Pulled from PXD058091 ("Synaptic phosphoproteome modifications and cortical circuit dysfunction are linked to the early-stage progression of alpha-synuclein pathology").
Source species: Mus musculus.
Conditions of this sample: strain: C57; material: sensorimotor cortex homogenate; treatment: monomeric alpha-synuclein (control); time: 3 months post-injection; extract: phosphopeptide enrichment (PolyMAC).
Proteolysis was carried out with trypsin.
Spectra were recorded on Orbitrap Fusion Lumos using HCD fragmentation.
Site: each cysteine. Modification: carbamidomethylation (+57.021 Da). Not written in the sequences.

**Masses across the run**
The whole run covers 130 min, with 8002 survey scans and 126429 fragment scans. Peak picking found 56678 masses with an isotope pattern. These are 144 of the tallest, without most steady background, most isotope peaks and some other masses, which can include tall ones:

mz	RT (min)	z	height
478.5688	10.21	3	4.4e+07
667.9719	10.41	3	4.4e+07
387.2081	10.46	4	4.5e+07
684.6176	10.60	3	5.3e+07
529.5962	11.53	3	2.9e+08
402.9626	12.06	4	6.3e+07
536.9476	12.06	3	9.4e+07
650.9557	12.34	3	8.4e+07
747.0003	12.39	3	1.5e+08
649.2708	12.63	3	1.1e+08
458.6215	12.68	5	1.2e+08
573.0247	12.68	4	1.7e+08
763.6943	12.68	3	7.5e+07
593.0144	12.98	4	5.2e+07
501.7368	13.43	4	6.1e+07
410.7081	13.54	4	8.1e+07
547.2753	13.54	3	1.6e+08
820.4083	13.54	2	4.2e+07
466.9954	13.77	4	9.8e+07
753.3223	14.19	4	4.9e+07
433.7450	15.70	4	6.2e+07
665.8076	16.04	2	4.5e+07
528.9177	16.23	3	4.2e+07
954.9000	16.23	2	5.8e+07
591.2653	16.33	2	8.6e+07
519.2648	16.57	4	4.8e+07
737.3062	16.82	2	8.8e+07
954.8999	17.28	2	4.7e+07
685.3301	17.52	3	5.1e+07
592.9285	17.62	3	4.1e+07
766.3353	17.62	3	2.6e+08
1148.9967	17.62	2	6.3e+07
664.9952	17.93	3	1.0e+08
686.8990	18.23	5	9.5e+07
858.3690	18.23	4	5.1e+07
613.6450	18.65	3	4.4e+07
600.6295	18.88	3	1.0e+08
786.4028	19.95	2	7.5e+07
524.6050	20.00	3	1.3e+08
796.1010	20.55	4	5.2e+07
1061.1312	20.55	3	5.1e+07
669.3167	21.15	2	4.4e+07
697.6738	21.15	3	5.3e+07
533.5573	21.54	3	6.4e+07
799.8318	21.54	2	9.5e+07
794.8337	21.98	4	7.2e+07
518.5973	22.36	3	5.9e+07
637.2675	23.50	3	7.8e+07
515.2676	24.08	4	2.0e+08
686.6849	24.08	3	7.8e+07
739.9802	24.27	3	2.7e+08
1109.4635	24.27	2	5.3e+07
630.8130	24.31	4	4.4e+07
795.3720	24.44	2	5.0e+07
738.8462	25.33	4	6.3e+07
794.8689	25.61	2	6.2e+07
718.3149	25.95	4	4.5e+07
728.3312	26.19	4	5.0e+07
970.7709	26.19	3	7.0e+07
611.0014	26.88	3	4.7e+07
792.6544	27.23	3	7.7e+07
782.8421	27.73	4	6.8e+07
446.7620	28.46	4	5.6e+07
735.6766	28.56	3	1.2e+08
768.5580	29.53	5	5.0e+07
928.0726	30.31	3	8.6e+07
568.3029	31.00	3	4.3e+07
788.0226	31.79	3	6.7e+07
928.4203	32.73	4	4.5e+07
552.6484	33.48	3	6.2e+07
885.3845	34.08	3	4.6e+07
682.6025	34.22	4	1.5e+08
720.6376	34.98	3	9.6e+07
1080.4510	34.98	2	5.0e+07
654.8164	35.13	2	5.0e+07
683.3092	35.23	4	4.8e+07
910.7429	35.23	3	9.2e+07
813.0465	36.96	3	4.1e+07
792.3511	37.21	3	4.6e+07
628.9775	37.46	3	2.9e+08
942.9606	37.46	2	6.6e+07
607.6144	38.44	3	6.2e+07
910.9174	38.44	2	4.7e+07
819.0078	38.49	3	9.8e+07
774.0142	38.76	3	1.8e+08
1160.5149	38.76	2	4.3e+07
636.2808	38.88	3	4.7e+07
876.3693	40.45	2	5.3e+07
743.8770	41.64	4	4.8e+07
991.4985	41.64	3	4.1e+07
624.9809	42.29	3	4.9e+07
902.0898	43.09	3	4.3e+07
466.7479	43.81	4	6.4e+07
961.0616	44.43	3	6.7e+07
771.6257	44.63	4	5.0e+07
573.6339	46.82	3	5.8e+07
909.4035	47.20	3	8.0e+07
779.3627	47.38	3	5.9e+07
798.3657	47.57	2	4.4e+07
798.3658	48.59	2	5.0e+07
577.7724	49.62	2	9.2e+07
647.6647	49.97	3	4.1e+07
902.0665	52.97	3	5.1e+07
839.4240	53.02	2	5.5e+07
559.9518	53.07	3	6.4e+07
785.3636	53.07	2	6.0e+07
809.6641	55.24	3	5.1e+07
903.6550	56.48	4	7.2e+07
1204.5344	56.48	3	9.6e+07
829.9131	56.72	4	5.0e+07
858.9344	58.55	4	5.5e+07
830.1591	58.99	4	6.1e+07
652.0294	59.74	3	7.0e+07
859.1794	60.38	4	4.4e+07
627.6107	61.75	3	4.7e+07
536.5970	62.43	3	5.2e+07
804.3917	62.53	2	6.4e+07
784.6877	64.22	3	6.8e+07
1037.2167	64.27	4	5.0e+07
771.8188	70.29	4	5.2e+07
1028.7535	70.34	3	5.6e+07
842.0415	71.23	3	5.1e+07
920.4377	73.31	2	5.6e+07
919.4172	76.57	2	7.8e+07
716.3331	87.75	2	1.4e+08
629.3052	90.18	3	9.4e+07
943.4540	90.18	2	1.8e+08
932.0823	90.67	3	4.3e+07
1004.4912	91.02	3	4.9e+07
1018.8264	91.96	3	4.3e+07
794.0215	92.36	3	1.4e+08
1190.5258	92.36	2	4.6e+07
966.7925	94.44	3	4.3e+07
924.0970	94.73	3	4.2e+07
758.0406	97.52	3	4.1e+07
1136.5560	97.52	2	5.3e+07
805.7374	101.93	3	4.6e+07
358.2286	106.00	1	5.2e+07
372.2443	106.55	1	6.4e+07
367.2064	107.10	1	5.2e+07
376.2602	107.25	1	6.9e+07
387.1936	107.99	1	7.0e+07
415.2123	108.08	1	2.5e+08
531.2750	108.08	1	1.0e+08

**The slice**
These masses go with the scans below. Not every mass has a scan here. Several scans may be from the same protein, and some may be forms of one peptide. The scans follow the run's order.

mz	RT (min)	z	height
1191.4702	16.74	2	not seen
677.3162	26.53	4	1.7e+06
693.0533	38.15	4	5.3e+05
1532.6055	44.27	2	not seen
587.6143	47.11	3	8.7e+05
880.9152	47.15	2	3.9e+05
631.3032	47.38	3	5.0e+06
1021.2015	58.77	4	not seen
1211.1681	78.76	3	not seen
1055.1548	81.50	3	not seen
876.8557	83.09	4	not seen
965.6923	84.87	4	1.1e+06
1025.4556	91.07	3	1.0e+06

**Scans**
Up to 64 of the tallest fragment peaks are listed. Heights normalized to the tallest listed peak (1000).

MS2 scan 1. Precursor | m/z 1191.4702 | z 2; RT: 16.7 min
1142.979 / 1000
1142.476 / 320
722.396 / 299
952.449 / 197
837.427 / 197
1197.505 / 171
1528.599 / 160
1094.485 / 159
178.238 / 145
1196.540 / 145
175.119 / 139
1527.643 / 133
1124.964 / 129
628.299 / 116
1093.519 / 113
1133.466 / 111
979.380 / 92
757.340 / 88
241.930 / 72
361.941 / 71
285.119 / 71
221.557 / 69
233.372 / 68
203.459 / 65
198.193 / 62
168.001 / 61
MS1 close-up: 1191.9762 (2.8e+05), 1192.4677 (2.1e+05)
Fragment ions: 175.119 y1 | 628.299 b6-H3PO4 | 722.396 y5 | 757.340 b7-H3PO4 | 837.427 y6 | 952.449 y7 | 1142.476 prec-H3PO4²⁺ | 1196.540 y9 | 1527.643 y12
Best match: KSLDS[Phospho]DESEDEDDDYQQKR
Confidence in the match: 45%
Close rivals: KS[Phospho]LDSDESEDEDDDYQQKR (prob. 40%)
Protein: 28 kDa heat- and acid-stable phosphoprotein (Pdap1, Q3UHX2)

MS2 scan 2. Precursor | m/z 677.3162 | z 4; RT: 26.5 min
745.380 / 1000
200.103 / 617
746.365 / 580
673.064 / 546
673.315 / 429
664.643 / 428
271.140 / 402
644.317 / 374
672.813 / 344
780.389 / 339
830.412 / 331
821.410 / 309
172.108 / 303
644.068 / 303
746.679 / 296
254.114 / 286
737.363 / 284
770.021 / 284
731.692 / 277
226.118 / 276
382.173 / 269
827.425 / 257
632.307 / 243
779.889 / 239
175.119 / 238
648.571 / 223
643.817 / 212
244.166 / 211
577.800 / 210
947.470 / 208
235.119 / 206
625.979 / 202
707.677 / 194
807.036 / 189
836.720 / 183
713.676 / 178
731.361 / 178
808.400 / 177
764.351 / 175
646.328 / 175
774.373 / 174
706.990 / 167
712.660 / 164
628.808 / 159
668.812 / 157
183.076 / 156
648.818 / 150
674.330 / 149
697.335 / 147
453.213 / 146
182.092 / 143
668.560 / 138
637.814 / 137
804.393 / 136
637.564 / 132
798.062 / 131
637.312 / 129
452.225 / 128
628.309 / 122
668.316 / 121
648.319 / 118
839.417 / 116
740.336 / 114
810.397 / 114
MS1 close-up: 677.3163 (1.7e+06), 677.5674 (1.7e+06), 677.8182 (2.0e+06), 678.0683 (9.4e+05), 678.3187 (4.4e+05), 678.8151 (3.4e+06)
Fragment ions: 172.108 a2 | 175.119 y1 | 182.092 b2-H2O | 183.076 b2-NH3 | 200.103 b2 | 235.119 int. PH | 254.114 b3-NH3 | 271.140 b3 | 382.173 b4-NH3 | 452.225 b5-H2O | 453.213 b5-NH3 | 577.800 y11²⁺ | 628.309 b7 | 637.814 y12-NH3²⁺ | 646.328 y12²⁺ | 664.643 y18³⁺ | 672.813 prec-H2O⁴⁺ | 673.064 prec-NH3⁴⁺ | 673.315 prec-NH3⁴⁺+i | 697.335 b8-H2O | 712.660 y20³⁺ | 745.380 y14²⁺ | 770.021 y22³⁺ | 779.889 y15-H3PO4²⁺ | 780.389 y15-H3PO4²⁺+i | 810.397 y7-NH3 | 827.425 y7 | 830.412 y16-H3PO4²⁺ | 947.470 y18-H3PO4²⁺
Best match: QAAQATGSPHTS[Phospho]PTHGGGRPMPMPVR
Confidence in the match: 85%
Close rivals: QAAQATGS[Phospho]PHTSPTHGGGRPMPMPVR (prob. 10%)
Protein: Dystrobrevin (Dtnb, G3UXK0)

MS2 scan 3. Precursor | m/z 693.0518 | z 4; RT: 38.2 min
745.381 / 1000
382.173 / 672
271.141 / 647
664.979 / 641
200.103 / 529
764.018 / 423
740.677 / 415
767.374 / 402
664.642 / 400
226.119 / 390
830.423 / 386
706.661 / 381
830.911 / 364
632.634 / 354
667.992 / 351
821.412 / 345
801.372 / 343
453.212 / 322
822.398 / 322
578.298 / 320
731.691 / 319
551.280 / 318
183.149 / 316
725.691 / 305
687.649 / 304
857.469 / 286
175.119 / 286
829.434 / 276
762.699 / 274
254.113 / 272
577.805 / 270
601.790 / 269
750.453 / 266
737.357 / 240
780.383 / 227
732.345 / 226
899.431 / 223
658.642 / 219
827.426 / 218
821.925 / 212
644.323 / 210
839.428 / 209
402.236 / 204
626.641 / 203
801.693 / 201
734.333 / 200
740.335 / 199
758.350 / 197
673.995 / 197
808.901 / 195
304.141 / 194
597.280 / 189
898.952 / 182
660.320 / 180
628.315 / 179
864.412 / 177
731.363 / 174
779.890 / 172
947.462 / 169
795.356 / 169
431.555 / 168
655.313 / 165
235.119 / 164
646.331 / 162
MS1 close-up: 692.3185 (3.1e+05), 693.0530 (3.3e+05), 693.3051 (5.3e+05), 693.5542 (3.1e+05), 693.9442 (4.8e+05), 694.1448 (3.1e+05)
Compared with scan 2, the neutral mass is about 62.94 Da heavier. The peaks in common include that scan's y1, y7, y11²⁺, y12²⁺, y14²⁺ and y18³⁺.
Fragment ions: 175.119 y1 | 226.119 a3 | 254.113 b3 | 271.141 int. AAQ | 382.173 b4 | 453.212 b5 | 577.805 y11²⁺ | 646.331 y12²⁺ | 664.642 y18³⁺ | 664.979 y18³⁺+i | 745.381 y14²⁺ | 779.890 y15-H3PO4²⁺ | 827.426 y7 | 830.423 y16-H3PO4²⁺ | 898.952 y17-H3PO4²⁺ | 947.462 y18-H3PO4²⁺
Best match: [Gln->pyro-Glu]-QAAQATGS[Phospho]PHTS[Phospho]PTHGGGRPMPMPVR
Confidence in the match: 80%
Close rivals: [Gln->pyro-Glu]-QAAQAT[Phospho]GSPHTS[Phospho]PTHGGGRPMPMPVR (prob. 10%)
Protein: Dystrobrevin (Dtnb, G3UXK0)

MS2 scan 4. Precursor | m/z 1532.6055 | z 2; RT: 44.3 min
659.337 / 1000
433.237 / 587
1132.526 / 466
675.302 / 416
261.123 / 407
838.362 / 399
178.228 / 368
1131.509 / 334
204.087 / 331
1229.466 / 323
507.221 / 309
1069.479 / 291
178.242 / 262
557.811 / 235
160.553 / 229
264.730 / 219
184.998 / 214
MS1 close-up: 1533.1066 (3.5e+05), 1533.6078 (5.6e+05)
Fragment ions: 433.237 y4 | 659.337 y6 | 675.302 b6 | 838.362 b7
Best match: LGEDPYYTENGGGQGYSS[Phospho]GPGAS[Phospho]PETQGK picked at isotope +1
Confidence in the match: 20%
Close rivals: LGEDPYYTENGGGQGYS[Phospho]SGPGAS[Phospho]PETQGK picked at isotope +1 (prob. 15%); LGEDPYYT[Phospho]ENGGGQGYSSGPGAS[Phospho]PETQGK picked at isotope +1 (prob. 15%); LGEDPYYTENGGGQGY[Phospho]SSGPGAS[Phospho]PETQGK picked at isotope +1 (prob. 5%)
Protein: Hematopoietic progenitor cell antigen CD34 (Cd34, Q64314), if the peptide is right

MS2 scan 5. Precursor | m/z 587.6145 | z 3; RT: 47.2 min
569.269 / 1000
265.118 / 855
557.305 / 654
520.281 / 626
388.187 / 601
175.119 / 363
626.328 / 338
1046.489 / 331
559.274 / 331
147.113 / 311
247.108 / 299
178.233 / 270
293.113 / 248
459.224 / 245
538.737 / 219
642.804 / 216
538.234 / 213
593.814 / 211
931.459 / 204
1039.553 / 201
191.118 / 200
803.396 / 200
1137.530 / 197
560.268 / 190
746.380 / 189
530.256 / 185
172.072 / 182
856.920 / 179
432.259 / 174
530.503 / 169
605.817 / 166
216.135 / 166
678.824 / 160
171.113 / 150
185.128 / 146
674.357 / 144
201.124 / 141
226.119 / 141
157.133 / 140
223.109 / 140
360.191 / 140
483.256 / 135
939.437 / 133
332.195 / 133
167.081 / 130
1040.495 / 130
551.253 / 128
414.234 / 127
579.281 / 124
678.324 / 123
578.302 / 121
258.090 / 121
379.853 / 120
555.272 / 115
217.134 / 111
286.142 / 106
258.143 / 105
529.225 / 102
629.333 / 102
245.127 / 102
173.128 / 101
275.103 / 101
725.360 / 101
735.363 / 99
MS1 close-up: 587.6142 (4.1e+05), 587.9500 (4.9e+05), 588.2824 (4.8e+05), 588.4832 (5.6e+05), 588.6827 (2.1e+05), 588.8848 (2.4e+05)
Fragment ions: 147.113 y1 | 157.133 int. LA-CO | 185.128 int. LA | 216.135 int. SK | 217.134 int. FP-CO | 226.119 int. PGA | 245.127 int. FP | 258.143 y2-NH3 | 265.118 a2 | 275.103 b2-H2O | 286.142 int. PTS | 293.113 b2 | 332.195 y3 | 388.187 b3-H2O | 414.234 int. PTSK | 459.224 b4-H2O | 520.281 y11-H3PO4²⁺ | 557.305 y6 | 560.268 y11-H2O²⁺ | 569.269 y11²⁺ | 593.814 y12-H3PO4²⁺ | 626.328 y7-H3PO4 | 629.333 y13-H3PO4²⁺ | 642.804 y12²⁺ | 678.324 y13²⁺ | 678.824 y13²⁺+i | 939.437 y9 | 1039.553 y11-H3PO4 | 1137.530 y11
Best match: EYLAFPTSKS[Phospho]PGAGQK
Confidence in the match: 95%
Protein: Sphingomyelin phosphodiesterase 3 (Smpd3, Q9JJY3)

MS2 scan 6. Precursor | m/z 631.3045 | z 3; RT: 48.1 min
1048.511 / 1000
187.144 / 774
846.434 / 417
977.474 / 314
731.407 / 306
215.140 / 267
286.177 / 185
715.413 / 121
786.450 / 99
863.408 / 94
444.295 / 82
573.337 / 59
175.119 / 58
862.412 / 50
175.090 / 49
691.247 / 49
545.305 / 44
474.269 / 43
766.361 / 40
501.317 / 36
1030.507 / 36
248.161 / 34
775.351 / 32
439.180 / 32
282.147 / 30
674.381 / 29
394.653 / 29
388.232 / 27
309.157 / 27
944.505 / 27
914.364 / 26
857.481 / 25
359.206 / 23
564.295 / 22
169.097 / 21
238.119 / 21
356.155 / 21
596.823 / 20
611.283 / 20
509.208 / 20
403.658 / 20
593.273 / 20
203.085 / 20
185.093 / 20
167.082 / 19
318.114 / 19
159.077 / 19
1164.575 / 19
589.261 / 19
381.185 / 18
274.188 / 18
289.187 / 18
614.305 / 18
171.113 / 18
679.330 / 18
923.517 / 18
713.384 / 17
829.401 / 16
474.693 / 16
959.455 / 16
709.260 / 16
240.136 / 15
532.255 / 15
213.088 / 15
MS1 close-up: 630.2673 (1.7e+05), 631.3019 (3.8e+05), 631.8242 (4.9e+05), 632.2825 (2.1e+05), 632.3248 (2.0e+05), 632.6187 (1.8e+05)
Fragment ions: 289.187 y3 | 356.155 b4-H2O | 474.269 y5 | 545.305 y6 | 611.283 b7-H3PO4 | 691.247 b7-H2O | 709.260 b7 | 715.413 y8 | 786.450 y9 | 857.481 y10 | 944.505 y11
Best match: QSSAPAS[Phospho]PAASAAGLAGQAAK
Confidence in the match: 45%
Close rivals: QSS[Phospho]APASPAASAAGLAGQAAK (prob. 30%); QS[Phospho]SAPASPAASAAGLAGQAAK (prob. 10%)
Protein: Calcium/calmodulin-dependent protein kinase II gamma (Camk2g, A0A286YCW8)

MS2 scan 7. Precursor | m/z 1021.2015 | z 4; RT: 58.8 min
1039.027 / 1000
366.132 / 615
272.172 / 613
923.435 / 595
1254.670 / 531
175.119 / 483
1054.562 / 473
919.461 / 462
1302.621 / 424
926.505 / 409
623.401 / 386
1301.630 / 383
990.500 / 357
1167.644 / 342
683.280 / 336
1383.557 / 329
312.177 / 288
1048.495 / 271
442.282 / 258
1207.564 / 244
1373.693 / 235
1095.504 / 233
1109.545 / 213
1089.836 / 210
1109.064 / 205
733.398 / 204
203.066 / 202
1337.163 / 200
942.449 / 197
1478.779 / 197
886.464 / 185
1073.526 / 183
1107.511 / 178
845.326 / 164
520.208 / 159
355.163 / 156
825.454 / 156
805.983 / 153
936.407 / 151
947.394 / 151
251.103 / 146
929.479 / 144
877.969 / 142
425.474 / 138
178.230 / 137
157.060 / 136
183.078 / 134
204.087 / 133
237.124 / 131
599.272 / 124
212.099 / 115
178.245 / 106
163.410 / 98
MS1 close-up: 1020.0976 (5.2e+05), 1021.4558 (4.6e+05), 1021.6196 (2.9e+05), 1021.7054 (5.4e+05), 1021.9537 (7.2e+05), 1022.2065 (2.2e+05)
Fragment ions: 175.119 y1 | 203.066 b2 | 251.103 int. YS | 312.177 y2 | 366.132 b3 | 520.208 b5-H2O | 623.401 y5 | 825.454 y7 | 926.505 y8 | 990.500 y18²⁺ | 1039.027 y19²⁺ | 1054.562 y9 | 1073.526 y20-H3PO4²⁺ | 1109.064 y21-H3PO4²⁺ | 1167.644 y10 | 1254.670 y11 | 1301.630 y25-H3PO4²⁺ | 1337.163 y26-H3PO4²⁺ | 1478.779 y13
Best match: SDYATYSNSNHAAPSSNAS[Phospho]PPEGFASHSLQTSDVVIHR
Confidence in the match: 80%
Protein: Membrane-associated guanylate kinase, WW and PDZ domain-containing protein 2 (Magi2, Q9WVQ1), if the peptide is right

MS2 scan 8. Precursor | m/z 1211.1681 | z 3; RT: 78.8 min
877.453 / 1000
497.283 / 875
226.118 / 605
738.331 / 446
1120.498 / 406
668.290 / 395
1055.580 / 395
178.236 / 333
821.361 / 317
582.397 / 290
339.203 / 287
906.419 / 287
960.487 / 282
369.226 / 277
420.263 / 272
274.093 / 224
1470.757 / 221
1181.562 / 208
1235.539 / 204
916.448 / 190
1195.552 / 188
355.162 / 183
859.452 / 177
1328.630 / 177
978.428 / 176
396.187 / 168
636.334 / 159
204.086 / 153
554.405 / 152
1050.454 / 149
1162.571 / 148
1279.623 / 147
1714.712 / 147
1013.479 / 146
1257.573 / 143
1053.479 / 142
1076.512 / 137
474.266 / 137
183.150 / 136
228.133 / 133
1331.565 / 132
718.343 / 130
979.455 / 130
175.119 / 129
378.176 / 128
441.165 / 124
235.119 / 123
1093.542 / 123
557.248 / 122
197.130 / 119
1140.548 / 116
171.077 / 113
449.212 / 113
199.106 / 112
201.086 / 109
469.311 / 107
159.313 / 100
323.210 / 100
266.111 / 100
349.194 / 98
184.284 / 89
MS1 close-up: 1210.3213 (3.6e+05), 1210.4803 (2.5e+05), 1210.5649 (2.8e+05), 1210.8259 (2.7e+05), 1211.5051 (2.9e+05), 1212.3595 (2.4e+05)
Fragment ions: 175.119 y1 | 339.203 b4-NH3 | 469.311 b5 | 474.266 y4 | 497.283 b11²⁺ | 554.405 a6 | 582.397 b6 | 718.343 y6 | 978.428 y8 | 1120.498 y10
Best match: KLGGLLPAGGENGPEAT[Phospho]DVS[Phospho]DEDEAAEMEDEAVR
Confidence in the match: 60%
Protein: 1-phosphatidylinositol 4,5-bisphosphate phosphodiesterase delta-1 (Plcd1, Q8R3B1), if the peptide is right

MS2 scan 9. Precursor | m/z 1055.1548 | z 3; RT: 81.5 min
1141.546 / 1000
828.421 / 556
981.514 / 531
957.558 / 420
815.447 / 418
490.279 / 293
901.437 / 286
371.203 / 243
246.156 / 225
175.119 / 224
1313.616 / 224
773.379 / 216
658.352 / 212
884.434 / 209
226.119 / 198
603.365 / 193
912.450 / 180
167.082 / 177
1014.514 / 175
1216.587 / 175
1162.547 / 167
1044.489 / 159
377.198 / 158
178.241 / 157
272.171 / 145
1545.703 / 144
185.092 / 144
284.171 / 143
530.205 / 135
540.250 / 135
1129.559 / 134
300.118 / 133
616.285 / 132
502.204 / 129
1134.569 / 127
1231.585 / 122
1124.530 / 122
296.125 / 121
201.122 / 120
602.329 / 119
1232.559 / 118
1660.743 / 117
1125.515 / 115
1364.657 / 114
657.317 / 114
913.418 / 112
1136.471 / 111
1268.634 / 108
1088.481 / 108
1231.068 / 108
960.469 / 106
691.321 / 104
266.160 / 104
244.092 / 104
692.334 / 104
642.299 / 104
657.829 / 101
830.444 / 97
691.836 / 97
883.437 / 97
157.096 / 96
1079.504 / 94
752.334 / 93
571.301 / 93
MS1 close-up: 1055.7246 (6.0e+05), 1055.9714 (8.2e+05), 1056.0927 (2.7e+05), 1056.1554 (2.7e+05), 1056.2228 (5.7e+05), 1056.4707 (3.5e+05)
Fragment ions: 175.119 y1 | 602.329 y5 | 828.421 b8 | 1014.514 b10 | 1044.489 y9 | 1124.530 y10-NH3 | 1141.546 y10 | 1660.743 y14-NH3
Best match: ATTPQLTDVSEDLDQQS[Phospho]LPSEPEEALNR
Confidence in the match: 30%
Close rivals: ATT[Phospho]PQLTDVSEDLDQQSLPSEPEEALNR (prob. 20%); AT[Phospho]TPQLTDVSEDLDQQSLPSEPEEALNR (prob. 5%)
Protein: Reticulophagy regulator 2 (Retreg2, Q6NS82), if the peptide is right

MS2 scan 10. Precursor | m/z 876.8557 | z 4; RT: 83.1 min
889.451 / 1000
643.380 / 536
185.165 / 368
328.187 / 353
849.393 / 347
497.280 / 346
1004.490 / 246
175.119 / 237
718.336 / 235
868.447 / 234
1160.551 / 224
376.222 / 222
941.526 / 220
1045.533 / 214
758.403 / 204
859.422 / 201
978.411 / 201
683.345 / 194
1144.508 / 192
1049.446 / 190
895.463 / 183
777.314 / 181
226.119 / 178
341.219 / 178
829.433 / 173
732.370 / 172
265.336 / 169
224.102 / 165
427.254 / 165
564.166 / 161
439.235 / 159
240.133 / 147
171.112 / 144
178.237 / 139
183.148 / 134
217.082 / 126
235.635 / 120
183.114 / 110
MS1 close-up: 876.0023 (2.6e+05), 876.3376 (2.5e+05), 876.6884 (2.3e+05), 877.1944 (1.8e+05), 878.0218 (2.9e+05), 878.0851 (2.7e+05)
Fragment ions: 171.112 b2 | 175.119 y1 | 341.219 b4 | 718.336 y6 | 849.393 y7 | 978.411 y8 | 1049.446 y9
Best match: LGGLLPAGGEN[Deamidated]GPEAT[Phospho]DVS[Phospho]DEDEAAEMEDEAVR
Confidence in the match: 55%
Protein: 1-phosphatidylinositol 4,5-bisphosphate phosphodiesterase delta-1 (Plcd1, Q8R3B1), if the peptide is right

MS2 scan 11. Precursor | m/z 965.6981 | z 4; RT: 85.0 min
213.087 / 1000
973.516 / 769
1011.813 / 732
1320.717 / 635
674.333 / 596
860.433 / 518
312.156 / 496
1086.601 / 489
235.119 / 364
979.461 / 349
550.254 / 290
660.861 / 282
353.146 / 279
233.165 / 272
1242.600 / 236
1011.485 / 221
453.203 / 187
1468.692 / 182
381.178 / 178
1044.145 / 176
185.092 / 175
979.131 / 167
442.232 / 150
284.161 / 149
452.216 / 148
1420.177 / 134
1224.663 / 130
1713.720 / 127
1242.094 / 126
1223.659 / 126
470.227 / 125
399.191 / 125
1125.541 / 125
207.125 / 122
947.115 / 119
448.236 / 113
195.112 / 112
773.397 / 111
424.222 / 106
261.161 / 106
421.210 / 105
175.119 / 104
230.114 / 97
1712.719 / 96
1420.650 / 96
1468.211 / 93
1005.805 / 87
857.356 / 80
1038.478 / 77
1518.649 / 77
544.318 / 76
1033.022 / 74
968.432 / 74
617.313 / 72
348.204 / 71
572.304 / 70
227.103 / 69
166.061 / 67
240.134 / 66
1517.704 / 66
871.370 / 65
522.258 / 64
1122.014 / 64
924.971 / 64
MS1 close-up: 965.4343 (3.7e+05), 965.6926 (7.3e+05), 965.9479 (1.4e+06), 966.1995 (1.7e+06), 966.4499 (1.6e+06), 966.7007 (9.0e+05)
Fragment ions: 175.119 y1 | 233.165 a2 | 261.161 b2 | 284.161 int. SVP | 312.156 int. PDV | 348.204 int. PHL | 399.191 int. PDVS | 421.210 int. PPPE | 448.236 y3 | 453.203 int. PPEE | 470.227 int. PDVSA | 544.318 a5 | 550.254 int. PPPEE | 572.304 b5 | 660.861 y11²⁺ | 674.333 y5 | 773.397 y6 | 860.433 y7 | 924.971 y18²⁺ | 973.516 y8 | 1033.022 y20²⁺ | 1044.145 y29³⁺ | 1086.601 y9 | 1122.014 b23-H3PO4²⁺ | 1223.659 y10 | 1224.663 y10+i | 1242.094 y24-H3PO4²⁺ | 1242.600 y24-H3PO4²⁺+i | 1320.717 y11 | 1468.211 y28-H3PO4²⁺
Best match: FLPDVSAPPPEEPHS[Phospho]DSEGAGSGAQPHLLSVPELCR
Confidence in the match: 55%
Close rivals: FLPDVS[Phospho]APPPEEPHSDSEGAGSGAQPHLLSVPELCR (prob. 20%); FLPDVSAPPPEEPHSDS[Phospho]EGAGSGAQPHLLSVPELCR (prob. 15%)
Protein: Reticulophagy regulator 2 (Retreg2, Q6NS82)

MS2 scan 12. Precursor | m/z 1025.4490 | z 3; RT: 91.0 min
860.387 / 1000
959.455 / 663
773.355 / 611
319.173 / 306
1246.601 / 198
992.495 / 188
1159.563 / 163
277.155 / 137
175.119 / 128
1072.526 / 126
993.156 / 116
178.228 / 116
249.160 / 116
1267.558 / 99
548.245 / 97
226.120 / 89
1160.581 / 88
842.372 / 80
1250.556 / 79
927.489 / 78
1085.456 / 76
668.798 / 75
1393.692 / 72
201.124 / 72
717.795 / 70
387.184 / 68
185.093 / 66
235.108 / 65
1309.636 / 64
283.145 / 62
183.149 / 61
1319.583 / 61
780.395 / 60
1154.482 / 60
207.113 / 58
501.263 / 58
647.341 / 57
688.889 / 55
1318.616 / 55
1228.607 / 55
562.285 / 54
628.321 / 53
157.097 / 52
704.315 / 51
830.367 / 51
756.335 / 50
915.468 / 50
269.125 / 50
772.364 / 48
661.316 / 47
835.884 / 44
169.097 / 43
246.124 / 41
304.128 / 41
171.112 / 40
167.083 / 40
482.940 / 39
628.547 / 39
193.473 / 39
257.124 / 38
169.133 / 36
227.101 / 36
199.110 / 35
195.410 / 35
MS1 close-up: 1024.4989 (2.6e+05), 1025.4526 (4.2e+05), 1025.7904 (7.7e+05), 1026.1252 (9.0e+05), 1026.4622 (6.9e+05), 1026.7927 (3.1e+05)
Fragment ions: 157.097 int. SP-CO | 167.083 int. SP-H2O | 175.119 y1 | 185.093 int. SP | 201.124 int. IS | 207.113 int. SF-CO | 226.120 int. PQ | 235.108 int. SF | 249.160 a2 | 277.155 b2 | 319.173 y3 | 387.184 y8²⁺ | 548.245 y6 | 756.335 y8-NH3 | 773.355 y8 | 842.372 y9-H2O | 860.387 y9 | 959.455 y10 | 1085.456 b9 | 1154.482 b10-H3PO4 | 1159.563 y12 | 1246.601 y13 | 1267.558 b11-H3PO4
Best match: IYIDS[Phospho]PTNTS[Phospho]ISAASFSSLVSPQGGDGSR
Confidence in the match: 40%
Close rivals: IYIDS[Phospho]PTNTSISAAS[Phospho]FSSLVSPQGGDGSR (prob. 25%); IYIDS[Phospho]PTNTSIS[Phospho]AASFSSLVSPQGGDGSR (prob. 15%); IYIDS[Phospho]PTNT[Phospho]SISAASFSSLVSPQGGDGSR (prob. 5%)
Protein: Sphingomyelin phosphodiesterase 3 (Smpd3, Q9JJY3)

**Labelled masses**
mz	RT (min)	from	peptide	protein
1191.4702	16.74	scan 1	KSLDS[Phospho]DESEDEDDDYQQKR (site uncertain)	Pdap1
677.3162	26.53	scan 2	QAAQATGSPHTS[Phospho]PTHGGGRPMPMPVR (site uncertain)	Dtnb
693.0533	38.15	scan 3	[Gln->pyro-Glu]-QAAQATGS[Phospho]PHTS[Phospho]PTHGGGRPMPMPVR (site uncertain)	Dtnb
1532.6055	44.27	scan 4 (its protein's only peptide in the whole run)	LGEDPYYTENGGGQGYSS[Phospho]GPGAS[Phospho]PETQGK picked at isotope +1 (only a guess)	Cd34, if the peptide is right (rests on one peptide)
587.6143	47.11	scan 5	EYLAFPTSKS[Phospho]PGAGQK	Smpd3
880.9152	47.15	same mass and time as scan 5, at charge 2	EYLAFPTSKS[Phospho]PGAGQK	Smpd3
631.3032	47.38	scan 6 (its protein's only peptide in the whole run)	QSSAPAS[Phospho]PAASAAGLAGQAAK (site uncertain)	Camk2g (rests on one peptide)
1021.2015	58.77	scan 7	SDYATYSNSNHAAPSSNAS[Phospho]PPEGFASHSLQTSDVVIHR (uncertain)	Magi2, if the peptide is right
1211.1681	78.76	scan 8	KLGGLLPAGGENGPEAT[Phospho]DVS[Phospho]DEDEAAEMEDEAVR (uncertain)	Plcd1, if the peptide is right
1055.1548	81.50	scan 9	ATTPQLTDVSEDLDQQS[Phospho]LPSEPEEALNR (only a guess)	Retreg2, if the peptide is right
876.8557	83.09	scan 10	LGGLLPAGGEN[Deamidated]GPEAT[Phospho]DVS[Phospho]DEDEAAEMEDEAVR (uncertain)	Plcd1, if the peptide is right
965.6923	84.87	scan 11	FLPDVSAPPPEEPHS[Phospho]DSEGAGSGAQPHLLSVPELCR (site uncertain)	Retreg2
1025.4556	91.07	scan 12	IYIDS[Phospho]PTNTS[Phospho]ISAASFSSLVSPQGGDGSR (site uncertain)	Smpd3

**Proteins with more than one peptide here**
- Scans 5 and 12: 2 peptides of Sphingomyelin phosphodiesterase 3 (Smpd3, Q9JJY3). These scans cover residues 169-197 and 578-593 of its 655 residues.